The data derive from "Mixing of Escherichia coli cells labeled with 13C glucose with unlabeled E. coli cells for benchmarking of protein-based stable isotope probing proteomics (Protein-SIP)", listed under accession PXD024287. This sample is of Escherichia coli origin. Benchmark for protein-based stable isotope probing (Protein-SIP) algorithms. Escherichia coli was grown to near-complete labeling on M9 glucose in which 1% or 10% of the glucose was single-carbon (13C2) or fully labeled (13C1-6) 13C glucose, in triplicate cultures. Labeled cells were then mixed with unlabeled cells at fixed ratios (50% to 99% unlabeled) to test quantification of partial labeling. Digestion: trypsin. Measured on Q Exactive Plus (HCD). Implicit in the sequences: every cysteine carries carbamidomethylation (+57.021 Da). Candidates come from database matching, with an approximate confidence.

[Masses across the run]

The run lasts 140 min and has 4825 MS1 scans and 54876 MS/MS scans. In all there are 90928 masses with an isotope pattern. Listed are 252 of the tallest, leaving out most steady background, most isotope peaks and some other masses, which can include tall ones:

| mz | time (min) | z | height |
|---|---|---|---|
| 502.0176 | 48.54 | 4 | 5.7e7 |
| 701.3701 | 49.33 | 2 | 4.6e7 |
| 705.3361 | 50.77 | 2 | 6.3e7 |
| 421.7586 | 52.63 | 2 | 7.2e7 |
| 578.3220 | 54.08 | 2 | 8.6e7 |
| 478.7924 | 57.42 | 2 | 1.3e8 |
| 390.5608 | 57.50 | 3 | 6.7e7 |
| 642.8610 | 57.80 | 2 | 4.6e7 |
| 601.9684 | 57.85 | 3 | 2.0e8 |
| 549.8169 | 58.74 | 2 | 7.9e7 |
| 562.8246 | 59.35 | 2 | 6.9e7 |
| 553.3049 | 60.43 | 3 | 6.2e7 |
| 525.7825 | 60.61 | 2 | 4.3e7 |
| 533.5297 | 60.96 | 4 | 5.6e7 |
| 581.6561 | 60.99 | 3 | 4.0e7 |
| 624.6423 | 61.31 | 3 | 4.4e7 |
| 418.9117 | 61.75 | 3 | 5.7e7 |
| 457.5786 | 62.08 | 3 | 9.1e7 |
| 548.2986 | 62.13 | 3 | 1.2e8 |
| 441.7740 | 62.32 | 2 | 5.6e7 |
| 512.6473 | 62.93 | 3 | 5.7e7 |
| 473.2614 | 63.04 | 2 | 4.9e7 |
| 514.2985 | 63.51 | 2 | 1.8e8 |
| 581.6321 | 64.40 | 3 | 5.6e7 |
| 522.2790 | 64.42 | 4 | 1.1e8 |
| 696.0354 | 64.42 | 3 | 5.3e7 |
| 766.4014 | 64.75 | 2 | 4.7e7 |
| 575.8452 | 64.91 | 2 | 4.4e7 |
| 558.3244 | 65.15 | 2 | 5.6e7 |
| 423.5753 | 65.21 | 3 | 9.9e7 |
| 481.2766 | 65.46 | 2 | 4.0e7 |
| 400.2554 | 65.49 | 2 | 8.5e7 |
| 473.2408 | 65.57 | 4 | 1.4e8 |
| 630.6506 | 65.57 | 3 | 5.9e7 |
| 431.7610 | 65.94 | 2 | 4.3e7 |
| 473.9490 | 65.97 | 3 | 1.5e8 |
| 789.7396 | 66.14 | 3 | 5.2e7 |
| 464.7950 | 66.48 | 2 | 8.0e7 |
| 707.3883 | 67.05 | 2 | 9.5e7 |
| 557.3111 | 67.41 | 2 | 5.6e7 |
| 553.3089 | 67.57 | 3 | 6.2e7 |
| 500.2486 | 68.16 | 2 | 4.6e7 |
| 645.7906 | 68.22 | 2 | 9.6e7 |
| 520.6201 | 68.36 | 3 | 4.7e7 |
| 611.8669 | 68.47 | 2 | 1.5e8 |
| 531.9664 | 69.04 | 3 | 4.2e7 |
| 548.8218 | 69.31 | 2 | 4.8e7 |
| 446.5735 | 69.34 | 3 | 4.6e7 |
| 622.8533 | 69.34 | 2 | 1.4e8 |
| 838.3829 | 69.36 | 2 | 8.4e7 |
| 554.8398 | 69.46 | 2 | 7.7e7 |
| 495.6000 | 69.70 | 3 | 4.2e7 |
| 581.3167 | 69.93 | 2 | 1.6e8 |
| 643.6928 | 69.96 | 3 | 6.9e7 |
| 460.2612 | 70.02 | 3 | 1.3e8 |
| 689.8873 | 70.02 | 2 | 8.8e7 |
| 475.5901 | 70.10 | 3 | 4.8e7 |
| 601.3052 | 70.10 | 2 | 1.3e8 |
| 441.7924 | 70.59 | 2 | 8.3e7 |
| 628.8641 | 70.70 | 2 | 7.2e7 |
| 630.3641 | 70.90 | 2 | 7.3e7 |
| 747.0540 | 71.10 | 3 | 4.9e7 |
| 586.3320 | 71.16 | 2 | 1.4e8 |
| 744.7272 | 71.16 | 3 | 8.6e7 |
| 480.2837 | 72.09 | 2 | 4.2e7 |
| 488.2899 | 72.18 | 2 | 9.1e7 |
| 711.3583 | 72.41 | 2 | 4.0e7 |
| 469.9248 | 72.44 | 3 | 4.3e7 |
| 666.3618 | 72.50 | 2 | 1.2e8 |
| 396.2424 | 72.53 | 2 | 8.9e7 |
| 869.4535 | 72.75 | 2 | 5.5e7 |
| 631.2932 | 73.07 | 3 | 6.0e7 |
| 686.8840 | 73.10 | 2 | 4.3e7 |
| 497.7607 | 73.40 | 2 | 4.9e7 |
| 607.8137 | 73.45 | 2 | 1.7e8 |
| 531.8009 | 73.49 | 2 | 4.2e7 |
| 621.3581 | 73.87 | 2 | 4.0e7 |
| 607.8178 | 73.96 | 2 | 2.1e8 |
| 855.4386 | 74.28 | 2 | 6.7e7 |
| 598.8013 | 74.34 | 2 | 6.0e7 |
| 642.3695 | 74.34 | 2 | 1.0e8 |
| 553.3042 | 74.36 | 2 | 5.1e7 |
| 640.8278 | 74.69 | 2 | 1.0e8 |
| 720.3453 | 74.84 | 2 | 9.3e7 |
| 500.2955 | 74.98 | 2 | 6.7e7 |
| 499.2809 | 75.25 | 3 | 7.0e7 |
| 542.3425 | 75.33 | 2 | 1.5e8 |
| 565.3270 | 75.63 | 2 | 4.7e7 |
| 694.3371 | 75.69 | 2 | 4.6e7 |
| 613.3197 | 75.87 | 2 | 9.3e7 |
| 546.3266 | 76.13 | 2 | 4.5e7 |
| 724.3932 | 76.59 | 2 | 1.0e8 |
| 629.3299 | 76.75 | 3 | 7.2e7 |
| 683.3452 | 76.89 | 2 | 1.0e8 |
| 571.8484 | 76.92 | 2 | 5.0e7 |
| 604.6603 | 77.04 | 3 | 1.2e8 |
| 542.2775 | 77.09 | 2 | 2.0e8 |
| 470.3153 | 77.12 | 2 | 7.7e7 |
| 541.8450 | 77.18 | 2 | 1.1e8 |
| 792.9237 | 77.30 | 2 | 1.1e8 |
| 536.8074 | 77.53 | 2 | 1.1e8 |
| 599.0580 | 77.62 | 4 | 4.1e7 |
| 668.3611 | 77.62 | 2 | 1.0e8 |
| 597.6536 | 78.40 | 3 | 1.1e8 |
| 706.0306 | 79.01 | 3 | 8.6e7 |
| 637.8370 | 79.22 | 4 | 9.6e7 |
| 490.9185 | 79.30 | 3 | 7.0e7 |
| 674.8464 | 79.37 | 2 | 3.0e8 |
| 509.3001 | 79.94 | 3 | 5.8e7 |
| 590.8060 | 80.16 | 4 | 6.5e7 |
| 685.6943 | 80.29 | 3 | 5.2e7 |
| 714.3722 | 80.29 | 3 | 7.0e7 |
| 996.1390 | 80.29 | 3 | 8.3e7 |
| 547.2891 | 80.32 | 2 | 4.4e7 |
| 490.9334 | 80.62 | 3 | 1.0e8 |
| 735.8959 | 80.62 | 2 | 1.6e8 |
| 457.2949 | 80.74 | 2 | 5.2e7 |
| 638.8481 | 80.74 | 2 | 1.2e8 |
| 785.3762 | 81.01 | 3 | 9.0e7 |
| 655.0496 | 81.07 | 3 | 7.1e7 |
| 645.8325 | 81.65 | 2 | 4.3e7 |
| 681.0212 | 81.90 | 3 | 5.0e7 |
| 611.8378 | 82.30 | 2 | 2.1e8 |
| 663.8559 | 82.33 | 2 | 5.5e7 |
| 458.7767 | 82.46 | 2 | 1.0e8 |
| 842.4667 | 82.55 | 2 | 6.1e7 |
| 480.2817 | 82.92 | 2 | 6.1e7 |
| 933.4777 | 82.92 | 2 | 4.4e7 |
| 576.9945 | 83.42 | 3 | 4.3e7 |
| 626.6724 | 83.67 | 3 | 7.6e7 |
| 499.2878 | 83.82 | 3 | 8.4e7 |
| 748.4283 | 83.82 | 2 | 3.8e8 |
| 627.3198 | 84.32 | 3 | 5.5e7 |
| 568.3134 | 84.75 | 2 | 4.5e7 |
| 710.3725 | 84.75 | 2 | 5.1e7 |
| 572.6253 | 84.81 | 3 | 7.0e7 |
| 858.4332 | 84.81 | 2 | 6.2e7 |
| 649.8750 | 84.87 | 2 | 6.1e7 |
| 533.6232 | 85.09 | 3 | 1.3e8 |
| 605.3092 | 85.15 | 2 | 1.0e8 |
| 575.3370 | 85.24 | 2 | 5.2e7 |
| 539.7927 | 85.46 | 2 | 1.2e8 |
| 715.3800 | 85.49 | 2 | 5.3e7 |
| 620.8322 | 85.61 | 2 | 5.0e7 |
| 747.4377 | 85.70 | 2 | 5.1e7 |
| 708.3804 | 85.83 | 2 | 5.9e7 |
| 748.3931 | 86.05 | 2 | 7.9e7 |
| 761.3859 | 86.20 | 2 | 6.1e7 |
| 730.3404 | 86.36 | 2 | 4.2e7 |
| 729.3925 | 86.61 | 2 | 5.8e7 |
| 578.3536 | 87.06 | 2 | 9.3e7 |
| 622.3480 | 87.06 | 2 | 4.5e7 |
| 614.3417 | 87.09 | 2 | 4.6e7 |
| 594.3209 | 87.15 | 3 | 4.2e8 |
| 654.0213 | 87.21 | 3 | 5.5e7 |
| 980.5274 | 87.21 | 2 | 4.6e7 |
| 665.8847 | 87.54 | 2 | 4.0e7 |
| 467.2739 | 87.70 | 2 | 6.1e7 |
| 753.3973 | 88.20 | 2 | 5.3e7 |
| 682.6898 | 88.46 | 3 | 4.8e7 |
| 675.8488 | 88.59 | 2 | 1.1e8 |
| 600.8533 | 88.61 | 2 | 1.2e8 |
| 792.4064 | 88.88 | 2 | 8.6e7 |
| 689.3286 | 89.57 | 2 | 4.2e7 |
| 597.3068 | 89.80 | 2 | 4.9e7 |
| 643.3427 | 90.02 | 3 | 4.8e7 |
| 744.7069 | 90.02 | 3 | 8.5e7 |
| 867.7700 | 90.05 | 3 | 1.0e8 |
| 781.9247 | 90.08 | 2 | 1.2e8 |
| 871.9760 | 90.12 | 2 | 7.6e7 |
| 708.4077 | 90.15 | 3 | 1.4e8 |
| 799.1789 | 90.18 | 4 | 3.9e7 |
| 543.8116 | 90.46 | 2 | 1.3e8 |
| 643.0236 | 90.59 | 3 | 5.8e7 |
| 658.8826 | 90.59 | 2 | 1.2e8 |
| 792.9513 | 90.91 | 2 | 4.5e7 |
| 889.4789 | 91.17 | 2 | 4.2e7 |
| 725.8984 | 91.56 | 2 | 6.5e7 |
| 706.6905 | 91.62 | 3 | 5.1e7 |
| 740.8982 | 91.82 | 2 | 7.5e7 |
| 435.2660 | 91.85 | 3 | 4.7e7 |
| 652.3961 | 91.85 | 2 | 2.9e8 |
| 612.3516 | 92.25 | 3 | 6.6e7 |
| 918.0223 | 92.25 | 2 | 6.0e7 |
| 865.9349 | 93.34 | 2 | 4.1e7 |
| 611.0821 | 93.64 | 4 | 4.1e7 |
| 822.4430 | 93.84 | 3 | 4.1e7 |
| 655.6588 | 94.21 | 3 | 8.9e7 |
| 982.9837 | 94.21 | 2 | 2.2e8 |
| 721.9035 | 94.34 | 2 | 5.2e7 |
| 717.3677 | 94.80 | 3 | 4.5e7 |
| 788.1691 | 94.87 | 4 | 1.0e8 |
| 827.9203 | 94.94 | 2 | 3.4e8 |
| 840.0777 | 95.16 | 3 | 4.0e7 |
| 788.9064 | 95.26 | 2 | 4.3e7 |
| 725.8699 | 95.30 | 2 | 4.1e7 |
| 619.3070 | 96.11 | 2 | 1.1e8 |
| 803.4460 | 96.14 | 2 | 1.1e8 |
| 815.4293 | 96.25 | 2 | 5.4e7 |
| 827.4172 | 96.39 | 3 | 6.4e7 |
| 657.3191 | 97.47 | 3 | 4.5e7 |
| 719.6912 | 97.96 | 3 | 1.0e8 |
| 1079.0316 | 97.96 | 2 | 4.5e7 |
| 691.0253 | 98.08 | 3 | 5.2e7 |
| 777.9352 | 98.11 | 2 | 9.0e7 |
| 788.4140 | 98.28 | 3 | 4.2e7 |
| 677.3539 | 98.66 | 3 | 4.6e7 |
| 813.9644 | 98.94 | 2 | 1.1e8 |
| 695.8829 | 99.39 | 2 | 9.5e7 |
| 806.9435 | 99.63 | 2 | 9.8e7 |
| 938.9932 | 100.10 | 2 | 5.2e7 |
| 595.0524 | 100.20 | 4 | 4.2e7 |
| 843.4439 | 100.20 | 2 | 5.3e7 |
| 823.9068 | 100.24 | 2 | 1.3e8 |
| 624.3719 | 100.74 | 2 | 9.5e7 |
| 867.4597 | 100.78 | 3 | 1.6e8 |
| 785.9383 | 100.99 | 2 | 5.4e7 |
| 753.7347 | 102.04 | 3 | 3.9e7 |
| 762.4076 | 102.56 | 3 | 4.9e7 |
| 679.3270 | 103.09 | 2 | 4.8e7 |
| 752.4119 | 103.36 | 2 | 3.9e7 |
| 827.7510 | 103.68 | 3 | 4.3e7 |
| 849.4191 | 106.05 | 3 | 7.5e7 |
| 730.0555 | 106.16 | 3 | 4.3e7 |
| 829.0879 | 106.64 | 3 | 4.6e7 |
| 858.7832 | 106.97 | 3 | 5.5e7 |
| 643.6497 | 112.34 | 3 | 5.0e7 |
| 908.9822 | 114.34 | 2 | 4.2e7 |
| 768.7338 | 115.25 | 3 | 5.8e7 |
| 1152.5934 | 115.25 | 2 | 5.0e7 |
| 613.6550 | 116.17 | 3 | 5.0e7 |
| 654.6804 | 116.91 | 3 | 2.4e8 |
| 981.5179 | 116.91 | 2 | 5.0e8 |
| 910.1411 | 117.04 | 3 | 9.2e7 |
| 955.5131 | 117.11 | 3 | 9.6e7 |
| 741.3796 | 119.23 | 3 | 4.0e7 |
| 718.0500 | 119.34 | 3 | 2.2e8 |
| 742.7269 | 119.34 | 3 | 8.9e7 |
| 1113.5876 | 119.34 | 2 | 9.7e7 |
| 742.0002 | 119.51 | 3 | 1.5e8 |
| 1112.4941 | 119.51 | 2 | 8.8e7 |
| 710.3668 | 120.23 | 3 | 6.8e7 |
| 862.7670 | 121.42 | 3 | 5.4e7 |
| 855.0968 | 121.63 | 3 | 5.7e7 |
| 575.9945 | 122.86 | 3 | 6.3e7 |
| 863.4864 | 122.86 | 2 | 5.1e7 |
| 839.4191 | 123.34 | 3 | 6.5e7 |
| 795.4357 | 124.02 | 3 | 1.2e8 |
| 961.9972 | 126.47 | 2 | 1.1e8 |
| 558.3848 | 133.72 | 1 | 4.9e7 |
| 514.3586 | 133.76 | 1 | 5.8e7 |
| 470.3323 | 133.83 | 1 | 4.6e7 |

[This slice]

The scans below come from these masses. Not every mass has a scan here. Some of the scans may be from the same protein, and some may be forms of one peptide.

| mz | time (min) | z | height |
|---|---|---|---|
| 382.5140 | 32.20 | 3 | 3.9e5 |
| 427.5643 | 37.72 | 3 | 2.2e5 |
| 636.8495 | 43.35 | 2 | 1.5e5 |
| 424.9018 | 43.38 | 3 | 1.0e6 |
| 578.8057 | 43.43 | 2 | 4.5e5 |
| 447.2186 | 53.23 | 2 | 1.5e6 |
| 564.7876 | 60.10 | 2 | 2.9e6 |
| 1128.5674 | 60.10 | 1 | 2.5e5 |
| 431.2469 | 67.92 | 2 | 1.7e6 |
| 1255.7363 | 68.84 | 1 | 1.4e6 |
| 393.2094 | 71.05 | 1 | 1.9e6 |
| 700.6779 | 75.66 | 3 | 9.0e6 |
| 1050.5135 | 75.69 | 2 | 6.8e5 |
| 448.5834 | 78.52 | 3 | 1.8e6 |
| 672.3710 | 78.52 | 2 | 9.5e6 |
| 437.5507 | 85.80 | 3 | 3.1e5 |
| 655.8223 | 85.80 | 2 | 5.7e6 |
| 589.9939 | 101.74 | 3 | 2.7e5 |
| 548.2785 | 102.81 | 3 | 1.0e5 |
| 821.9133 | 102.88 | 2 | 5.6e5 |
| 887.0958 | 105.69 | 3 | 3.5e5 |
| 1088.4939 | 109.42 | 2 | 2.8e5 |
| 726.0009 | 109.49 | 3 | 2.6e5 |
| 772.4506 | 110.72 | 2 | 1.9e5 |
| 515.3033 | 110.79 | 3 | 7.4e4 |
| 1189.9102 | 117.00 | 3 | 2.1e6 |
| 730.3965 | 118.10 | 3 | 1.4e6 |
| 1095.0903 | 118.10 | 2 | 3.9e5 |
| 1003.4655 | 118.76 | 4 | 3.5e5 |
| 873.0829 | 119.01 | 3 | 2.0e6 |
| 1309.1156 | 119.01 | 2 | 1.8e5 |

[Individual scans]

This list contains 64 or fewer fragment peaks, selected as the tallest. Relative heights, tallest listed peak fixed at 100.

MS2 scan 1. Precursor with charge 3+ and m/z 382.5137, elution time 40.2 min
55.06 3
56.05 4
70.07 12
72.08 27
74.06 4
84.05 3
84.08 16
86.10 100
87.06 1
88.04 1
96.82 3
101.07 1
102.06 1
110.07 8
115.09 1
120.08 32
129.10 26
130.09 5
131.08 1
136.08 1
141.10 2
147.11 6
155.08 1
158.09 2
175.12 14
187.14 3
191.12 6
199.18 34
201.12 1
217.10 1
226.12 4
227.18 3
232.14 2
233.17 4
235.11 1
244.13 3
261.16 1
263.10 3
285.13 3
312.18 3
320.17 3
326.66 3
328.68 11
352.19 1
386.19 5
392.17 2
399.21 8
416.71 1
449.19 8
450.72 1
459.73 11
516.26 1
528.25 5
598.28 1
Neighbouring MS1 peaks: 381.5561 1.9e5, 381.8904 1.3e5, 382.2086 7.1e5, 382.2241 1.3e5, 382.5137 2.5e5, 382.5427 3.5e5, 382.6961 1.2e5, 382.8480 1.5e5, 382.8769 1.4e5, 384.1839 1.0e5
Candidate: FHAGANVGCGR
Estimated probability: 99%
Source protein: Large ribosomal subunit protein bL27 (rpmA, P0A7M0)
Peaks accounted for: 175.12 is y1+, 232.14 is y2+, 392.17 is y3+, 449.19 is y4+, 285.13 is b2+, 598.28 is b6+, 158.09 is y1-NH3+, 72.08 is Imm-V, 87.06 is Imm-N, 110.07 is Imm-H, 120.08 is Imm-F

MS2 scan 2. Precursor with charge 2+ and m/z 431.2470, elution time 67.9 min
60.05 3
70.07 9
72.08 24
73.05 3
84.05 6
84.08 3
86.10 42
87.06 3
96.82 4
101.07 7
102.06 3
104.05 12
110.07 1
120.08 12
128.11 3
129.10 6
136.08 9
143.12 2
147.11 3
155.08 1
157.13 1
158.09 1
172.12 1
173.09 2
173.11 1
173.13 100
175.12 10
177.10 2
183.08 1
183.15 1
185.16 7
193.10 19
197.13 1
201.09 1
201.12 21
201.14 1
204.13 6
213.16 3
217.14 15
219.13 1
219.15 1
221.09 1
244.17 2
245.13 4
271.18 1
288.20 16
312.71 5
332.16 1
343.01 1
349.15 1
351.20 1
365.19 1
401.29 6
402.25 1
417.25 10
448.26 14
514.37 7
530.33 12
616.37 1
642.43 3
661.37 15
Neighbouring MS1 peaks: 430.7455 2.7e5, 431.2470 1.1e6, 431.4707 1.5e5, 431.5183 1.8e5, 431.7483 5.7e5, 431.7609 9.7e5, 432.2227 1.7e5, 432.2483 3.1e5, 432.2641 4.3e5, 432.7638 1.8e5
Candidate: SIMIEIR
Estimated probability: 99%
Source protein: Succinate dehydrogenase flavoprotein subunit (sdhA, P0AC43)
Peaks accounted for: 175.12 is y1+, 288.20 is y2+, 417.25 is y3+, 530.33 is y4+, 661.37 is y5+, 201.12 is b2+, 332.16 is b3+, 158.09 is y1-NH3+, 271.18 is y2-NH3+, 60.05 is a1+, 173.13 is a2+, 217.14 is internal IM-CO, 245.13 is internal IM, 84.05 is Imm-E-H2O, 86.10 is Imm-L/I, 102.06 is Imm-E, 104.05 is Imm-M
Probable co-eluting peptide: GYQLILR (2+), giving 221.09 is b2+, 349.15 is b3+, 401.29 is y3+, 514.37 is y4+, 642.43 is y5+

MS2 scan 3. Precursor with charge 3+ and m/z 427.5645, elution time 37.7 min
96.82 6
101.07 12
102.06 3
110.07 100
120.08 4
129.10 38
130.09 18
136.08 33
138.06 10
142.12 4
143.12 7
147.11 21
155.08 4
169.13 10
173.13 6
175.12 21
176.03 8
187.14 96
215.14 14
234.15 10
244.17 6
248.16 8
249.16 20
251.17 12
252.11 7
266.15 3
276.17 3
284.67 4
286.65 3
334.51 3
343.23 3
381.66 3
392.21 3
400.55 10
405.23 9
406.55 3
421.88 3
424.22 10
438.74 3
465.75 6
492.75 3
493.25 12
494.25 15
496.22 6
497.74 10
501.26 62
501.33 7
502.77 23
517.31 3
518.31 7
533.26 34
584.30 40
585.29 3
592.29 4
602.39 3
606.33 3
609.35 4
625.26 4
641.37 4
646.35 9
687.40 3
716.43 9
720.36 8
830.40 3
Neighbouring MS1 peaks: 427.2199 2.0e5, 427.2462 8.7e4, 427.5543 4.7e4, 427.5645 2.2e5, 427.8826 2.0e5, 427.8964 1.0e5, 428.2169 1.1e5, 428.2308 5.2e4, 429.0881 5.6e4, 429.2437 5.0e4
Candidate: IYQRPFGGQSK
Estimated probability: 90%
Source protein: Succinate dehydrogenase flavoprotein subunit (sdhA, P0AC43)
Peaks accounted for: 147.11 is y1+, 234.15 is y2+, 438.74 is y8++, 502.77 is y9++, 584.30 is y10++, 129.10 is y1-H2O+, 130.09 is y1-NH3+, 494.25 is y9-NH3++, 249.16 is a2+, 101.07 is Imm-Q, 120.08 is Imm-F, 136.08 is Imm-Y

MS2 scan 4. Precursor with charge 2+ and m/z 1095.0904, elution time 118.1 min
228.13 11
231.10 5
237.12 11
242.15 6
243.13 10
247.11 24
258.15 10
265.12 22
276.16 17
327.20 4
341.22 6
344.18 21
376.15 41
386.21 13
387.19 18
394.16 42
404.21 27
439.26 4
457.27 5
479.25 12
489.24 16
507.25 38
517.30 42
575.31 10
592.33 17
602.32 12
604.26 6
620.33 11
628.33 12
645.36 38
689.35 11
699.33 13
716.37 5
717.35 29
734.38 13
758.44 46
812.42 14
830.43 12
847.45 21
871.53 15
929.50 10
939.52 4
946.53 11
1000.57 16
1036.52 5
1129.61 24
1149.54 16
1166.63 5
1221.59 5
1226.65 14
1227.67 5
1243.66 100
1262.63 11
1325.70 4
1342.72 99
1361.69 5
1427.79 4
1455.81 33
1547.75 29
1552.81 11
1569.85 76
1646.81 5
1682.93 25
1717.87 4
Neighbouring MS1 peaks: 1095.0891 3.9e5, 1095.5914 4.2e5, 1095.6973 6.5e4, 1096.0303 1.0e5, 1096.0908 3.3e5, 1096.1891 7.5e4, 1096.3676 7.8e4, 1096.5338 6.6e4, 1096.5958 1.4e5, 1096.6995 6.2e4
Candidate: YTELLNLVNEEILQLQEK
Estimated probability: 99%
Source protein: Cell division protein FtsA (ftsA, P0ABH2)
Peaks accounted for: 276.16 is y2+, 404.21 is y3+, 517.30 is y4+, 645.36 is y5+, 758.44 is y6+, 871.53 is y7+, 1000.57 is y8+, 1129.61 is y9+, 1243.66 is y10+, 1342.72 is y11+, 1455.81 is y12+, 1569.85 is y13+, 1682.93 is y14+, 265.12 is b2+, 394.16 is b3+, 507.25 is b4+, 620.33 is b5+, 734.38 is b6+, 847.45 is b7+, 946.53 is b8+, 258.15 is y2-H2O+, 386.21 is y3-H2O+, 387.19 is y3-NH3+, 628.33 is y5-NH3+, 1325.70 is y11-NH3+, 1552.81 is y13-NH3+, 247.11 is b2-H2O+, 376.15 is b3-H2O+, 489.24 is b4-H2O+, 602.32 is b5-H2O+, 716.37 is b6-H2O+, 717.35 is b6-NH3+, 830.43 is b7-NH3+, 929.50 is b8-NH3+, 237.12 is a2+, 479.25 is a4+, 592.33 is a5+, 228.13 is internal LN, 231.10 is internal TE, 242.15 is internal LQ, 243.13 is internal EL, 327.20 is internal NLV, 341.22 is internal LLN, 344.18 is internal TEL, 457.27 is internal TELL
Probable co-eluting peptide: DASSIAVGEVISAVDESVDATR (2+), giving 1149.54 is y11+, 1361.69 is y13+, 1547.75 is y15+, 1717.87 is y17+

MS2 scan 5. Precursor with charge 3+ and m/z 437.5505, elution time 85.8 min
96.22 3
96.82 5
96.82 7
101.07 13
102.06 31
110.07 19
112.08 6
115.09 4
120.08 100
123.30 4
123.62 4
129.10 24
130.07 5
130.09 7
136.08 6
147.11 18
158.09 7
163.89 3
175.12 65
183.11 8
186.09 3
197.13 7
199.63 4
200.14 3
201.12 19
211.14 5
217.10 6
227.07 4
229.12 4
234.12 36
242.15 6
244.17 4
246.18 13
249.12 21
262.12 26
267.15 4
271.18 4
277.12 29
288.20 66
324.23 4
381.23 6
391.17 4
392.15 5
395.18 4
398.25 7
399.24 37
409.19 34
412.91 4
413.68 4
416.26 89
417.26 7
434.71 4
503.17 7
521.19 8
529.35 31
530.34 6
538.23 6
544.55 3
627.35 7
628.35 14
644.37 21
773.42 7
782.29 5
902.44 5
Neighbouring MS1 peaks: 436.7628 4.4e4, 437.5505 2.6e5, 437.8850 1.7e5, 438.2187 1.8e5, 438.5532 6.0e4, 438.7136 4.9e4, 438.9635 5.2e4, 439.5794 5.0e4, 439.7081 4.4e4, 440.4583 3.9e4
Candidate: NFFEEDLQIR
Estimated probability: 99%
Source protein: Phenylalanine--tRNA ligase alpha subunit (pheS, P08312)
Peaks accounted for: 175.12 is y1+, 288.20 is y2+, 416.26 is y3+, 529.35 is y4+, 644.37 is y5+, 773.42 is y6+, 262.12 is b2+, 409.19 is b3+, 538.23 is b4+, 782.29 is b6+, 158.09 is y1-NH3+, 271.18 is y2-NH3+, 398.25 is y3-H2O+, 399.24 is y3-NH3+, 627.35 is y5-NH3+, 391.17 is b3-H2O+, 234.12 is a2+, 201.12 is internal DL-CO, 229.12 is internal DL, 242.15 is internal LQ, 249.12 is internal FE-CO, 277.12 is internal FE, 521.19 is internal FEED, 101.07 is Imm-Q, 102.06 is Imm-E, 120.08 is Imm-F

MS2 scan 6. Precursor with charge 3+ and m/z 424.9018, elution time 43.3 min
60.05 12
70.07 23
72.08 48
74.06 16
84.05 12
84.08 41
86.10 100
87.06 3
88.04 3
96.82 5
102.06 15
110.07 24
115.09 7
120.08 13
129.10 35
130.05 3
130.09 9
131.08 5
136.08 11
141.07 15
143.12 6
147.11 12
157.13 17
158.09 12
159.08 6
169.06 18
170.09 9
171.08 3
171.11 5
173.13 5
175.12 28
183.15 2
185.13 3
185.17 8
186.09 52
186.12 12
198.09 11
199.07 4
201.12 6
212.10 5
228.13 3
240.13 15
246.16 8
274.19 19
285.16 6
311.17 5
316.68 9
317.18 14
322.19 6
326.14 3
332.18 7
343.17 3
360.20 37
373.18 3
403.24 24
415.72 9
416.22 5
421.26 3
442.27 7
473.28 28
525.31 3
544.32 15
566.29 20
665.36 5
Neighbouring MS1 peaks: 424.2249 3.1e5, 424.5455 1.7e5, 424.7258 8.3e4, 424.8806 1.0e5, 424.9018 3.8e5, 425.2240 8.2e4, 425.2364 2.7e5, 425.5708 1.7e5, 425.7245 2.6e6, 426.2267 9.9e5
Candidate: KAELESAALNAR
Estimated probability: 99%
Source protein: Phenylalanine--tRNA ligase alpha subunit (pheS, P08312)
Peaks accounted for: 175.12 is y1+, 246.16 is y2+, 360.20 is y3+, 473.28 is y4+, 544.32 is y5+, 416.22 is y8++, 442.27 is b4+, 158.09 is y1-NH3+, 343.17 is y3-NH3+, 311.17 is b3-H2O+, 60.05 is Imm-S, 84.05 is Imm-E-H2O, 84.08 is Imm-K-NH3, 86.10 is Imm-L/I, 87.06 is Imm-N, 102.06 is Imm-E

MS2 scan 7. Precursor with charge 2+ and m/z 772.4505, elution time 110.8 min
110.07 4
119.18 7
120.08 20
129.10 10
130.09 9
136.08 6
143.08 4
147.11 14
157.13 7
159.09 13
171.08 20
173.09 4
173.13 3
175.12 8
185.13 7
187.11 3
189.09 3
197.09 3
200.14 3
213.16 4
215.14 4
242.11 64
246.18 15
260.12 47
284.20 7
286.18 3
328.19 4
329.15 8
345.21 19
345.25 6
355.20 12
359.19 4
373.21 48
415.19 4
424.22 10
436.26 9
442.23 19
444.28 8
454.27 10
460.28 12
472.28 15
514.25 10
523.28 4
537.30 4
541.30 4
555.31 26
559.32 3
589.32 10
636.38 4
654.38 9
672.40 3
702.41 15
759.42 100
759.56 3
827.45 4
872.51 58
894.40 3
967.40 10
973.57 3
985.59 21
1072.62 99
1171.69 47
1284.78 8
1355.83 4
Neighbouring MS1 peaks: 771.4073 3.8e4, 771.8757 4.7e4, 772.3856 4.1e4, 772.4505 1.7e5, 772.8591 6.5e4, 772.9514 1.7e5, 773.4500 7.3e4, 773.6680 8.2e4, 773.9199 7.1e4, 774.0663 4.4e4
Candidate: STALVSLLGLEDVVK
Estimated probability: 99%
Source protein: Histidine/lysine/arginine/ornithine transport system permease protein HisQ (hisQ, P52094)
Peaks accounted for: 147.11 is y1+, 246.18 is y2+, 345.25 is y3+, 460.28 is y4+, 589.32 is y5+, 702.41 is y6+, 759.42 is y7+, 872.51 is y8+, 985.59 is y9+, 1072.62 is y10+, 1171.69 is y11+, 1284.78 is y12+, 1355.83 is y13+, 189.09 is b2+, 260.12 is b3+, 373.21 is b4+, 472.28 is b5+, 559.32 is b6+, 672.40 is b7+, 129.10 is y1-H2O+, 130.09 is y1-NH3+, 171.08 is b2-H2O+, 242.11 is b3-H2O+, 355.20 is b4-H2O+, 454.27 is b5-H2O+, 541.30 is b6-H2O+, 654.38 is b7-H2O+, 345.21 is a4+, 444.28 is a5+, 157.13 is internal AL-CO, 173.09 is internal TA, 185.13 is internal AL, 187.11 is internal VS, 213.16 is internal LV, 284.20 is internal ALV, 286.18 is internal TAL, 415.19 is internal GLED

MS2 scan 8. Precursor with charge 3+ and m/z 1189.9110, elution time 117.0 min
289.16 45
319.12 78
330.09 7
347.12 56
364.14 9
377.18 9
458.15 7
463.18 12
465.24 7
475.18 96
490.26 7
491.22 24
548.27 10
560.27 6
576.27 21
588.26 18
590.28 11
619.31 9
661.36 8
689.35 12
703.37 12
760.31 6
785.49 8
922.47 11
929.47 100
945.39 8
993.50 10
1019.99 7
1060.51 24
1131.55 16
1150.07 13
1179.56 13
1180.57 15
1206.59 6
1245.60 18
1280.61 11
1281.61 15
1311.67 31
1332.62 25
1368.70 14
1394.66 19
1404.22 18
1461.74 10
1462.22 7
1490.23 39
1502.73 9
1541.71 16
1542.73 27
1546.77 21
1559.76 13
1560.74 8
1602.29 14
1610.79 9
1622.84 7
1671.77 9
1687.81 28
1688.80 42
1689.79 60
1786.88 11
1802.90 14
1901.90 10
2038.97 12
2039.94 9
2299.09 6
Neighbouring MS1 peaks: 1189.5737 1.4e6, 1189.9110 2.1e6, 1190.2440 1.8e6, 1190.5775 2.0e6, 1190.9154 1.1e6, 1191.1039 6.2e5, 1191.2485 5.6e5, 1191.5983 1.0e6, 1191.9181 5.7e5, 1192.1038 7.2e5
Candidate: unidentified
Several fragments fit a peptide of similar m/z: FAEDLIFFNTGEAGFVELSDR (2+), giving 377.18 is y3+, 463.18 is b4+, 490.26 is y4+, 576.27 is b5+, 619.31 is y5+, 689.35 is b6+, 922.47 is y8+, 993.50 is y9+, 1179.56 is y11+, 1280.61 is y12+, 1394.66 is y13+, 1688.80 is y15+

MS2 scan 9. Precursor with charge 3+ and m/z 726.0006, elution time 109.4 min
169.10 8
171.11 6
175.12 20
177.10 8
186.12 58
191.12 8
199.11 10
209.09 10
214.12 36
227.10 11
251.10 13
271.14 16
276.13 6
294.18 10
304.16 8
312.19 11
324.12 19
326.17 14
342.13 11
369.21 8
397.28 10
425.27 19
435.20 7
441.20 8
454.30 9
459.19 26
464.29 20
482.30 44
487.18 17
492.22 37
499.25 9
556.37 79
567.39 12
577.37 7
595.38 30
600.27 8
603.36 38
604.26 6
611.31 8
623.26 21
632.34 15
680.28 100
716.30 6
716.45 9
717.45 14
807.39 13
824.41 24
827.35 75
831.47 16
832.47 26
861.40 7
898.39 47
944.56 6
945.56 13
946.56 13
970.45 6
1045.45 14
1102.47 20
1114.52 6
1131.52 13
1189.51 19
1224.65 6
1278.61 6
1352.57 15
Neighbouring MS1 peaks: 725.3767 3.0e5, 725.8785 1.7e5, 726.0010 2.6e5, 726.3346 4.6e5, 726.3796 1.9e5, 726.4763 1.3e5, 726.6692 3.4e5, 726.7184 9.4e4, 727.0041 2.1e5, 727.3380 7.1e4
Candidate: NVGIDPEVYSGFAFGMGMER
Estimated probability: 99%
Source protein: Phenylalanine--tRNA ligase alpha subunit (pheS, P08312)
Peaks accounted for: 175.12 is y1+, 304.16 is y2+, 435.20 is y3+, 492.22 is y4+, 623.26 is y5+, 680.28 is y6+, 827.35 is y7+, 898.39 is y8+, 1045.45 is y9+, 1102.47 is y10+, 1189.51 is y11+, 1352.57 is y12+, 214.12 is b2+, 271.14 is b3+, 499.25 is b5+, 824.41 is b8+, 1131.52 is b11+, 1278.61 is b12+, 807.39 is b8-NH3+, 970.45 is b9-NH3+, 1114.52 is b11-NH3+, 186.12 is a2+, 171.11 is internal GI, 251.10 is internal YS, 276.13 is internal GFA, 326.17 is internal IDP, 441.20 is internal DPEV
Probable co-eluting peptide: EPDYLDIPAFLR (2+), giving 227.10 is b2+, 342.13 is b3+, 603.36 is y5+, 716.45 is y6+, 831.47 is y7+, 944.56 is y8+

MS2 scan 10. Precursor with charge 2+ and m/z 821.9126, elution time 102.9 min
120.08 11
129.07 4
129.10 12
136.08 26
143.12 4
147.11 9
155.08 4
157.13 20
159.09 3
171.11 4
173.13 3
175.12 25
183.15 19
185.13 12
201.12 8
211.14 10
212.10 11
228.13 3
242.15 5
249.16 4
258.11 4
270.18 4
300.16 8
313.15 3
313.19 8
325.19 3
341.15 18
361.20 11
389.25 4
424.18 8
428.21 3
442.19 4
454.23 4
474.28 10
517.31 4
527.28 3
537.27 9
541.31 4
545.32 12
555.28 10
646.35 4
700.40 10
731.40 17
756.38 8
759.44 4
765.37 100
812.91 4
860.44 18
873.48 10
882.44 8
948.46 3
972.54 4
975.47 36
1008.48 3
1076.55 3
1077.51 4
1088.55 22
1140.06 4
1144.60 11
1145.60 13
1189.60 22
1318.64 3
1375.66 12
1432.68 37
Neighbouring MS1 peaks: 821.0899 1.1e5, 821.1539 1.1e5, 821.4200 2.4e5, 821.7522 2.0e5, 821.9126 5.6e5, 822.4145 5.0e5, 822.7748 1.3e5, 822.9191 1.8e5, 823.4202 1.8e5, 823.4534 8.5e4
Candidate: LPGGETIDEWALWR
Estimated probability: 99%
Source protein: Uncharacterized protein YoaF (yoaF, P64493)
Peaks accounted for: 175.12 is y1+, 361.20 is y2+, 474.28 is y3+, 545.32 is y4+, 731.40 is y5+, 860.44 is y6+, 975.47 is y7+, 1088.55 is y8+, 1189.60 is y9+, 1318.64 is y10+, 1375.66 is y11+, 1432.68 is y12+, 765.37 is y13++, 211.14 is b2+, 325.19 is b4+, 454.23 is b5+, 555.28 is b6+, 537.27 is b6-H2O+, 183.15 is a2+, 527.28 is a6+, 812.91 is precursor-H2O++, 155.08 is internal PG, 157.13 is internal AL-CO, 185.13 is internal AL, 212.10 is internal PGG, 341.15 is internal PGGE, 442.19 is internal PGGET, 159.09 is Imm-W

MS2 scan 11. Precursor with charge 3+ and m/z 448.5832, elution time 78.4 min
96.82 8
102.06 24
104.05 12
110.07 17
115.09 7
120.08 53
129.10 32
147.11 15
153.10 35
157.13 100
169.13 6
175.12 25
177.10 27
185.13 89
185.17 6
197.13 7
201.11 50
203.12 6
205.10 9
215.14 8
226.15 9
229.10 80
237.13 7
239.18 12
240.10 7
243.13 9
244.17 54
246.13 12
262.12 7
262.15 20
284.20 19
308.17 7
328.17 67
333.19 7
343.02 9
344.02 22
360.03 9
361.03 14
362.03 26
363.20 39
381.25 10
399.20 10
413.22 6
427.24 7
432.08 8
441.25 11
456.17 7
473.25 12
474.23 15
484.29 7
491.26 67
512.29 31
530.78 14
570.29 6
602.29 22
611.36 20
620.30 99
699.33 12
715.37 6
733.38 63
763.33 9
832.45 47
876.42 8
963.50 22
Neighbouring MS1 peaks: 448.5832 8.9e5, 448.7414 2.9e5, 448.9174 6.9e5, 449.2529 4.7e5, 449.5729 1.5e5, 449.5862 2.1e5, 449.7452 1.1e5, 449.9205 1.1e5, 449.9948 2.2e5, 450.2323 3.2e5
Candidate: ALVPMVIEQTSR
Estimated probability: 99%
Source protein: ATP-dependent Clp protease proteolytic subunit (clpP, P0A6G9)
Peaks accounted for: 175.12 is y1+, 262.15 is y2+, 363.20 is y3+, 491.26 is y4+, 620.30 is y5+, 733.38 is y6+, 832.45 is y7+, 963.50 is y8+, 530.78 is y9++, 185.13 is b2+, 284.20 is b3+, 381.25 is b4+, 512.29 is b5+, 611.36 is b6+, 473.25 is y4-H2O+, 474.23 is y4-NH3+, 237.13 is y4-H2O++, 602.29 is y5-H2O+, 715.37 is y6-H2O+, 157.13 is a2+, 484.29 is a5+, 169.13 is internal VP-CO, 197.13 is internal VP, 201.11 is internal PM-CO, 215.14 is internal IE-CO, 229.10 is internal PM, 243.13 is internal IE, 328.17 is internal VPM, 427.24 is internal VPMV, 441.25 is internal LVPM, 570.29 is internal PMVIE, 102.06 is Imm-E, 104.05 is Imm-M

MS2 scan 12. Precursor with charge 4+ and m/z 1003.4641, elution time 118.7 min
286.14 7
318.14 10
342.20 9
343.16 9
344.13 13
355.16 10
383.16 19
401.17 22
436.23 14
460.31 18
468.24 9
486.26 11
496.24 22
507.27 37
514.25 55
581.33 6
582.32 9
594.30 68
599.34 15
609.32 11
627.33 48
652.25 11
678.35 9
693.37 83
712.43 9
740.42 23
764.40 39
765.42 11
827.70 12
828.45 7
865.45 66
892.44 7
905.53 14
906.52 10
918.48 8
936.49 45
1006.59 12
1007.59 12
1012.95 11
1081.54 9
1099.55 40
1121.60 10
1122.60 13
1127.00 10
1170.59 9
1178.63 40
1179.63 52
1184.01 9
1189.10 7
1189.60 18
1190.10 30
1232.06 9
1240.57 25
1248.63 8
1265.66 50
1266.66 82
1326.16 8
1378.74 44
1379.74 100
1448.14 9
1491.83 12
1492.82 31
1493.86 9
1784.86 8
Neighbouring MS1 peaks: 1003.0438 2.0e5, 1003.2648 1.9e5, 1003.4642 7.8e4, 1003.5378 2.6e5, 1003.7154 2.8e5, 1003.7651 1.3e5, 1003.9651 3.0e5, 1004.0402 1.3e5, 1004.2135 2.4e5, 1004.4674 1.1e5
Candidate: LDDTSSEFNTQRVECLELDNLMETAYATAVSANFR
Estimated probability: 90%
Source protein: Succinate dehydrogenase flavoprotein subunit (sdhA, P0AC43)
Peaks accounted for: 436.23 is y3+, 507.27 is y4+, 594.30 is y5+, 693.37 is y6+, 764.40 is y7+, 865.45 is y8+, 936.49 is y9+, 1099.55 is y10+, 1170.59 is y11+, 1012.95 is b17++, 1127.00 is b19++, 1184.01 is b20++, 1240.57 is b21++, 918.48 is y9-H2O+, 1081.54 is y10-H2O+, 1232.06 is b21-NH3++, 1448.14 is b25-NH3++, 343.16 is internal LDN

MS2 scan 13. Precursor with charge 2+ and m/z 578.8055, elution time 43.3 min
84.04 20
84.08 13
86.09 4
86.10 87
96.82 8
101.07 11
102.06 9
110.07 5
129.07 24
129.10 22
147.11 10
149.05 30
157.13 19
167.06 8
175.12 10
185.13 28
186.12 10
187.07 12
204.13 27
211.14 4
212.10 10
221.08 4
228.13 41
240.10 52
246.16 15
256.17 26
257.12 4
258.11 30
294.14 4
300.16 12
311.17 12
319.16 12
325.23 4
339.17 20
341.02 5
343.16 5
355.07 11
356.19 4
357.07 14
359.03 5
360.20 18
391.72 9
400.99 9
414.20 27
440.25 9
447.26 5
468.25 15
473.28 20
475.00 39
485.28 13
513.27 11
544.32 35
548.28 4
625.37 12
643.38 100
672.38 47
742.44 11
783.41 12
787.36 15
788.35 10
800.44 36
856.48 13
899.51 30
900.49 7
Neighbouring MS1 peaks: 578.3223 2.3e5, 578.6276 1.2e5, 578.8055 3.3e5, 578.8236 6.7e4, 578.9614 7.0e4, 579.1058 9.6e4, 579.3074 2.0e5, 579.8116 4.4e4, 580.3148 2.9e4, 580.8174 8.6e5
Candidate: EQVQQALNAR
Estimated probability: 99%
Source protein: Phenylalanine--tRNA ligase alpha subunit (pheS, P08312)
Peaks accounted for: 175.12 is y1+, 246.16 is y2+, 360.20 is y3+, 473.28 is y4+, 544.32 is y5+, 672.38 is y6+, 800.44 is y7+, 899.51 is y8+, 258.11 is b2+, 783.41 is y7-NH3+, 240.10 is b2-H2O+, 339.17 is b3-H2O+, 102.06 is a1+, 356.19 is internal QVQ, 84.04 is Imm-E-H2O, 86.10 is Imm-L/I, 101.07 is Imm-Q
Probable co-eluting peptide: ADLNVPVKDGK (2+), giving 147.11 is y1+, 187.07 is b2+, 204.13 is y2+, 300.16 is b3+, 319.16 is y3+, 414.20 is b4+, 447.26 is y4+, 513.27 is b5+, 643.38 is y6+, 742.44 is y7+

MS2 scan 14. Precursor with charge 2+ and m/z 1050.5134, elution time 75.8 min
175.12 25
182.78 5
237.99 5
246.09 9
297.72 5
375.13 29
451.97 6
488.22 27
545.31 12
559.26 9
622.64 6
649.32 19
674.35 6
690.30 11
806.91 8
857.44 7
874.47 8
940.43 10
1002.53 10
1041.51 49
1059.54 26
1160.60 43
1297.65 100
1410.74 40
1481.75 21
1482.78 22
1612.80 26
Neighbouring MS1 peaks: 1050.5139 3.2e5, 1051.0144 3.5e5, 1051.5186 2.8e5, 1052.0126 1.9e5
Candidate: MNELMALHTGQSLEQIER
Estimated probability: 99%
Source protein: ATP-dependent Clp protease proteolytic subunit (clpP, P0A6G9)
Peaks accounted for: 175.12 is y1+, 545.31 is y4+, 674.35 is y5+, 874.47 is y7+, 1002.53 is y8+, 1059.54 is y9+, 1160.60 is y10+, 1297.65 is y11+, 649.32 is y11++, 1410.74 is y12+, 1481.75 is y13+, 1612.80 is y14+, 806.91 is y14++, 246.09 is b2+, 375.13 is b3+, 488.22 is b4+, 690.30 is b6+, 940.43 is b8+, 857.44 is y7-NH3+, 1041.51 is precursor-H2O++

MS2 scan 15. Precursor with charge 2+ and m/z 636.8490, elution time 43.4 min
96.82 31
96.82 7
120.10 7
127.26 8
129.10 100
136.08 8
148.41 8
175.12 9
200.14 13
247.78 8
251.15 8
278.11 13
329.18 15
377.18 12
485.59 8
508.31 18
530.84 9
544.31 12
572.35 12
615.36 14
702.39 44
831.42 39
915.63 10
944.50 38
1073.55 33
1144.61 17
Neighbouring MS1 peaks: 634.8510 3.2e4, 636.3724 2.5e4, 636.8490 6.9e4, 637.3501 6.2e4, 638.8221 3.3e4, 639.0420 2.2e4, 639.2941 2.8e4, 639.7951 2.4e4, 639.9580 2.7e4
Candidate: KAELESAALNAR
Estimated probability: 99%
Source protein: Phenylalanine--tRNA ligase alpha subunit (pheS, P08312)
Peaks accounted for: 175.12 is y1+, 544.31 is y5+, 615.36 is y6+, 702.39 is y7+, 831.42 is y8+, 944.50 is y9+, 1073.55 is y10+, 1144.61 is y11+, 200.14 is b2+, 329.18 is b3+

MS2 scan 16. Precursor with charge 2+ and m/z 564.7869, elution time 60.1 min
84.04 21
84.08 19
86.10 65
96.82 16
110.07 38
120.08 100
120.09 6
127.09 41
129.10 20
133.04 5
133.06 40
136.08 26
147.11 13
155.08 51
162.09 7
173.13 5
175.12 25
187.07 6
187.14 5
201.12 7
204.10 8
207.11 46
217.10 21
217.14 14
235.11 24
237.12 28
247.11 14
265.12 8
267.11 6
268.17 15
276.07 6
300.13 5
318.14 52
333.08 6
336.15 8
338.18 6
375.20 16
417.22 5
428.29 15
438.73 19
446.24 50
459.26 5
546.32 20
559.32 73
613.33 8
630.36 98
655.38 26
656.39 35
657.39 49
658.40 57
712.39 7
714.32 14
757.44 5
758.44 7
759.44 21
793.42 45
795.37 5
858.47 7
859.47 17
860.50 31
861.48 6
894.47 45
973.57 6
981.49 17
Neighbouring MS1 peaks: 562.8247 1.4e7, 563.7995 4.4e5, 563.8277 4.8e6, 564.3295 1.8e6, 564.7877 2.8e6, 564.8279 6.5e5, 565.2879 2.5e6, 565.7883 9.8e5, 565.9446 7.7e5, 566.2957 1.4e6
Candidate: FSTYAIAAER
Estimated probability: 99%
Source protein: Aspartate 1-decarboxylase (panD, P0A792)
Peaks accounted for: 175.12 is y1+, 375.20 is y3+, 446.24 is y4+, 559.32 is y5+, 630.36 is y6+, 793.42 is y7+, 894.47 is y8+, 981.49 is y9+, 235.11 is b2+, 336.15 is b3+, 613.33 is y6-NH3+, 438.73 is y8-H2O++, 217.10 is b2-H2O+, 318.14 is b3-H2O+, 207.11 is a2+, 237.12 is internal TY-CO, 247.11 is internal TY-H2O, 265.12 is internal TY, 84.04 is Imm-E-H2O, 86.10 is Imm-L/I, 120.08 is Imm-F, 136.08 is Imm-Y

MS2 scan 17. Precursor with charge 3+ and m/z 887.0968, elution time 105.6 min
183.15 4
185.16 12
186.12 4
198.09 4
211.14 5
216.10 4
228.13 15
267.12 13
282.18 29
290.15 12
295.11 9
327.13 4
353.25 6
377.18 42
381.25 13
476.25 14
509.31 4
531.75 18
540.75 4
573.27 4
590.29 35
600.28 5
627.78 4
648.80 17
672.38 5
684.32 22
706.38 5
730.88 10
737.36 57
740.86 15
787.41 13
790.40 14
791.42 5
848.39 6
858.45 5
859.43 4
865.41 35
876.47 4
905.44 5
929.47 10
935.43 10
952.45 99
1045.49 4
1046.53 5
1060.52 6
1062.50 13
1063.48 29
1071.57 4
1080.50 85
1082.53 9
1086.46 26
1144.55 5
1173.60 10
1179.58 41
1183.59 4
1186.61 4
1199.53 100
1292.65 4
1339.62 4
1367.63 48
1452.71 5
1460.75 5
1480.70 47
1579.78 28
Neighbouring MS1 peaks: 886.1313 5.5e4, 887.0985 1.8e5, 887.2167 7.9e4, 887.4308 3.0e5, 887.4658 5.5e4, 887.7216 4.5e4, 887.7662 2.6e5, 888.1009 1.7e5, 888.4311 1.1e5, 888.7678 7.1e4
Candidate: MYDYLRDELPALVQSQFNVSDR
Estimated probability: 99%
Source protein: S-formylglutathione hydrolase YeiG (yeiG, Q8X635)
Peaks accounted for: 290.15 is y2+, 377.18 is y3+, 476.25 is y4+, 590.29 is y5+, 737.36 is y6+, 865.41 is y7+, 952.45 is y8+, 1080.50 is y9+, 540.75 is y9++, 1179.58 is y10+, 1292.65 is y11+, 1460.75 is y13+, 730.88 is y13++, 787.41 is y14++, 295.11 is b2+, 1086.46 is b8+, 1199.53 is b9+, 600.28 is b9++, 648.80 is b10++, 1367.63 is b11+, 684.32 is b11++, 1480.70 is b12+, 740.86 is b12++, 1579.78 is b13+, 790.40 is b13++, 573.27 is y5-NH3+, 848.39 is y7-NH3+, 935.43 is y8-NH3+, 1062.50 is y9-H2O+, 1063.48 is y9-NH3+, 531.75 is y9-H2O++, 267.12 is a2+, 1452.71 is a12+, 183.15 is internal LP-CO, 198.09 is internal QS-H2O, 211.14 is internal LP, 216.10 is internal QS, 228.13 is internal VQ, 282.18 is internal LPA, 381.25 is internal PALV, 509.31 is internal PALVQ

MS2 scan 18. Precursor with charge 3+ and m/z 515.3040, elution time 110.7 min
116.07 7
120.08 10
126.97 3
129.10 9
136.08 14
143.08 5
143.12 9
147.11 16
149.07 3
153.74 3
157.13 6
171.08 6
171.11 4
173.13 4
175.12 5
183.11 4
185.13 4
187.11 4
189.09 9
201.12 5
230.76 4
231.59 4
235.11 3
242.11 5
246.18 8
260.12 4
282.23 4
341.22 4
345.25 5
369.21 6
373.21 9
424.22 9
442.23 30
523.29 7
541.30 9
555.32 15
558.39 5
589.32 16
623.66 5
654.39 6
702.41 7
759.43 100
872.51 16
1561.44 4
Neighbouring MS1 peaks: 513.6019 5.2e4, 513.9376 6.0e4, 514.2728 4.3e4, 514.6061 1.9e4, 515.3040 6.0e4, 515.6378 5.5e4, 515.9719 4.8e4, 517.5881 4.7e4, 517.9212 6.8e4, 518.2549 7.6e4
Same neutral mass as scan 7, at another charge and at about the same time. Shared peaks include scan 7's b4+, y1+, y2+, y3+, y5+, y6+, y7+ and y8+.
Candidate: STALVSLLGLEDVVK
Estimated probability: 99%
Source protein: Histidine/lysine/arginine/ornithine transport system permease protein HisQ (hisQ, P52094)
Peaks accounted for: 147.11 is y1+, 246.18 is y2+, 345.25 is y3+, 173.13 is y3++, 589.32 is y5+, 702.41 is y6+, 759.43 is y7+, 872.51 is y8+, 189.09 is b2+, 260.12 is b3+, 373.21 is b4+, 129.10 is y1-H2O+, 171.08 is b2-H2O+, 242.11 is b3-H2O+, 541.30 is b6-H2O+, 143.12 is internal LG-CO, 157.13 is internal AL-CO, 171.11 is internal LG, 183.11 is internal SL-H2O, 185.13 is internal AL, 187.11 is internal VS, 201.12 is internal SL

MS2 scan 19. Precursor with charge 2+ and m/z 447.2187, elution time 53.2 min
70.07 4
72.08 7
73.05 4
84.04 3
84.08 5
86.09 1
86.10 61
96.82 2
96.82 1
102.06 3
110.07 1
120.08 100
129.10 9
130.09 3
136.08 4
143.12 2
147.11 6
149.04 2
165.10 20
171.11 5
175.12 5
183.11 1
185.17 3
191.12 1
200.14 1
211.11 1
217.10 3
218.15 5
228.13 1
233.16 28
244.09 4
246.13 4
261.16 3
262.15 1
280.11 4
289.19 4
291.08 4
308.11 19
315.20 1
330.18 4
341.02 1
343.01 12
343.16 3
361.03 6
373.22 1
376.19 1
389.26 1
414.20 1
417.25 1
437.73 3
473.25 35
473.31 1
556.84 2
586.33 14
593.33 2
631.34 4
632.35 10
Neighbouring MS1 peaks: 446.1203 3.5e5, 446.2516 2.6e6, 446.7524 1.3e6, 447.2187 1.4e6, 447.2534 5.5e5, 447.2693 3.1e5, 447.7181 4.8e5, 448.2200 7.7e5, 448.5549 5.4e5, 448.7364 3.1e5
Candidate: FCLPNSR
Estimated probability: 99%
Source protein: ATP-dependent Clp protease proteolytic subunit (clpP, P0A6G9)
Peaks accounted for: 175.12 is y1+, 262.15 is y2+, 376.19 is y3+, 473.25 is y4+, 586.33 is y5+, 308.11 is b2+, 280.11 is a2+, 70.07 is Imm-P, 86.10 is Imm-L/I, 120.08 is Imm-F

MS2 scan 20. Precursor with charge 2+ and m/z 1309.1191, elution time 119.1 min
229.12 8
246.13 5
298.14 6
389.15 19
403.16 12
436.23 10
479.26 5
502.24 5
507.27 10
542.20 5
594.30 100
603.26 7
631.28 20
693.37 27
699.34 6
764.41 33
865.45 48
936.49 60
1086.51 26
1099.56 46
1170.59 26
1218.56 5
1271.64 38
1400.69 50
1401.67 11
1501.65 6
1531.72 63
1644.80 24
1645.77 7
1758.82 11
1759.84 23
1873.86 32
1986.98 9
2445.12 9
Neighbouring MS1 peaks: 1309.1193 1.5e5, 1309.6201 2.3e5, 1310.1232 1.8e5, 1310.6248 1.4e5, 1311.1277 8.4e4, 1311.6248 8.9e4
Against scan 12, the neutral mass is about 1393.60 Da lighter. The peaks in common include that scan's y4+, y5+, y6+, y7+, y8+, y9+, y10+ and y11+.
Candidate: VECLELDNLMETAYATAVSANFR
Estimated probability: 99%
Source protein: Succinate dehydrogenase flavoprotein subunit (sdhA, P0AC43)
Peaks accounted for: 436.23 is y3+, 507.27 is y4+, 594.30 is y5+, 693.37 is y6+, 764.41 is y7+, 865.45 is y8+, 936.49 is y9+, 1099.56 is y10+, 1170.59 is y11+, 1271.64 is y12+, 1400.69 is y13+, 1531.72 is y14+, 1644.80 is y15+, 1758.82 is y16+, 1873.86 is y17+, 1986.98 is y18+, 229.12 is b2+, 389.15 is b3+, 502.24 is b4+, 631.28 is b5+, 1086.51 is b9+, 1501.65 is b13-NH3+, 403.16 is internal ECL, 1759.84 is y16+ iso1

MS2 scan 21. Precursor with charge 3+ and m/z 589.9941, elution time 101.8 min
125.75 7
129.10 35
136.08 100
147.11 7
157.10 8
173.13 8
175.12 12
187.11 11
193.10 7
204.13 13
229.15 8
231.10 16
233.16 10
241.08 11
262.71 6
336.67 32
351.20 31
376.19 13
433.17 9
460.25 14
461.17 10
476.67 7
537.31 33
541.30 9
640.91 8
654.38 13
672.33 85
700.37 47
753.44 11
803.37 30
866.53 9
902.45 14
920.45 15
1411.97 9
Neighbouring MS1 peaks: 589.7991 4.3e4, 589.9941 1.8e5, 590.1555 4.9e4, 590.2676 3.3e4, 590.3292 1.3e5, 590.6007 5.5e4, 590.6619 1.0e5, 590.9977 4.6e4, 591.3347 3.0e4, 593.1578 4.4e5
Candidate: VAAELGIVLVMPDTSPR
Estimated probability: 99%
Source protein: S-formylglutathione hydrolase YeiG (yeiG, Q8X635)
Peaks accounted for: 175.12 is y1+, 460.25 is y4+, 672.33 is y6+, 336.67 is y6++, 803.37 is y7+, 902.45 is y8+, 541.30 is b6+, 654.38 is b7+, 753.44 is b8+, 866.53 is b9+

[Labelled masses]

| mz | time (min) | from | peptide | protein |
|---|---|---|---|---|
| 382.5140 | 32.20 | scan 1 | FHAGANVGCGR | rpmA |
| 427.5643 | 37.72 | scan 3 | IYQRPFGGQSK | sdhA |
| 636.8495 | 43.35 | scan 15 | KAELESAALNAR | pheS |
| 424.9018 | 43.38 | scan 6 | KAELESAALNAR | pheS |
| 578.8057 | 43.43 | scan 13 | EQVQQALNAR | pheS |
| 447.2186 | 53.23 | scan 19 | FCLPNSR | clpP |
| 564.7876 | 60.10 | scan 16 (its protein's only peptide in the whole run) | FSTYAIAAER | panD (rests on one peptide) |
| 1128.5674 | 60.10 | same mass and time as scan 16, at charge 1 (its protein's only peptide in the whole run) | FSTYAIAAER | panD (rests on one peptide) |
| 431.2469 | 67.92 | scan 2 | SIMIEIR | sdhA |
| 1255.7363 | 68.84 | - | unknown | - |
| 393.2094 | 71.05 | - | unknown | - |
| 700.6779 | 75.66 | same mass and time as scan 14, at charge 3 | MNELMALHTGQSLEQIER | clpP |
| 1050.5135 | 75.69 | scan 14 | MNELMALHTGQSLEQIER | clpP |
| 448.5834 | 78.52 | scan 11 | ALVPMVIEQTSR | clpP |
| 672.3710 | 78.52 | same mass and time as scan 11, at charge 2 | ALVPMVIEQTSR | clpP |
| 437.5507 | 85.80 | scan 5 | NFFEEDLQIR | pheS |
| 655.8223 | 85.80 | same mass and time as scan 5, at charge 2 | NFFEEDLQIR | pheS |
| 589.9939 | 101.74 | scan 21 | VAAELGIVLVMPDTSPR | yeiG |
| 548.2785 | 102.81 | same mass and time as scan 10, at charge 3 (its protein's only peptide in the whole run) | LPGGETIDEWALWR | yoaF (rests on one peptide) |
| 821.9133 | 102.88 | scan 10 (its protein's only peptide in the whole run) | LPGGETIDEWALWR | yoaF (rests on one peptide) |
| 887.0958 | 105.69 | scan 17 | MYDYLRDELPALVQSQFNVSDR | yeiG |
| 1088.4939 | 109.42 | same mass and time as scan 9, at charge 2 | NVGIDPEVYSGFAFGMGMER | pheS |
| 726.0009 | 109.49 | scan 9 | NVGIDPEVYSGFAFGMGMER | pheS |
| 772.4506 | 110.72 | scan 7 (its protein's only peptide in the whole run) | STALVSLLGLEDVVK | hisQ (rests on one peptide) |
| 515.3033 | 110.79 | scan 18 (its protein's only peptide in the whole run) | STALVSLLGLEDVVK | hisQ (rests on one peptide) |
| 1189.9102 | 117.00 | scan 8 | unknown | - |
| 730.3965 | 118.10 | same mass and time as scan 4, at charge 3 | YTELLNLVNEEILQLQEK | ftsA |
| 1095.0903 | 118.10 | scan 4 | YTELLNLVNEEILQLQEK | ftsA |
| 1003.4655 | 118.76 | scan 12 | LDDTSSEFNTQRVECLELDNLMETAYATAVSANFR | sdhA |
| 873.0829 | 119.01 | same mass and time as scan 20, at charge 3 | VECLELDNLMETAYATAVSANFR | sdhA |
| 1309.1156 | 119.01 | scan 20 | VECLELDNLMETAYATAVSANFR | sdhA |

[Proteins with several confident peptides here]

- Scans 2, 3, 12 and 20: 4 peptides of Succinate dehydrogenase flavoprotein subunit (sdhA, P0AC43). These scans cover residues 114-124, 292-298 and 499-533 of its 588 residues.
- Scans 5, 6, 9, 13 and 15: 4 peptides of Phenylalanine--tRNA ligase alpha subunit (pheS, P08312). These scans cover residues 65-86, 233-242 and 282-301 of its 327 residues.
- Scans 11, 14 and 19: 3 peptides of ATP-dependent Clp protease proteolytic subunit (clpP, P0A6G9). These scans cover residues 15-26, 126-132 and 163-180 of its 207 residues.
- Scans 17 and 21: 2 peptides of S-formylglutathione hydrolase YeiG (yeiG, Q8X635). These scans cover residues 68-84 and 117-138 of its 278 residues.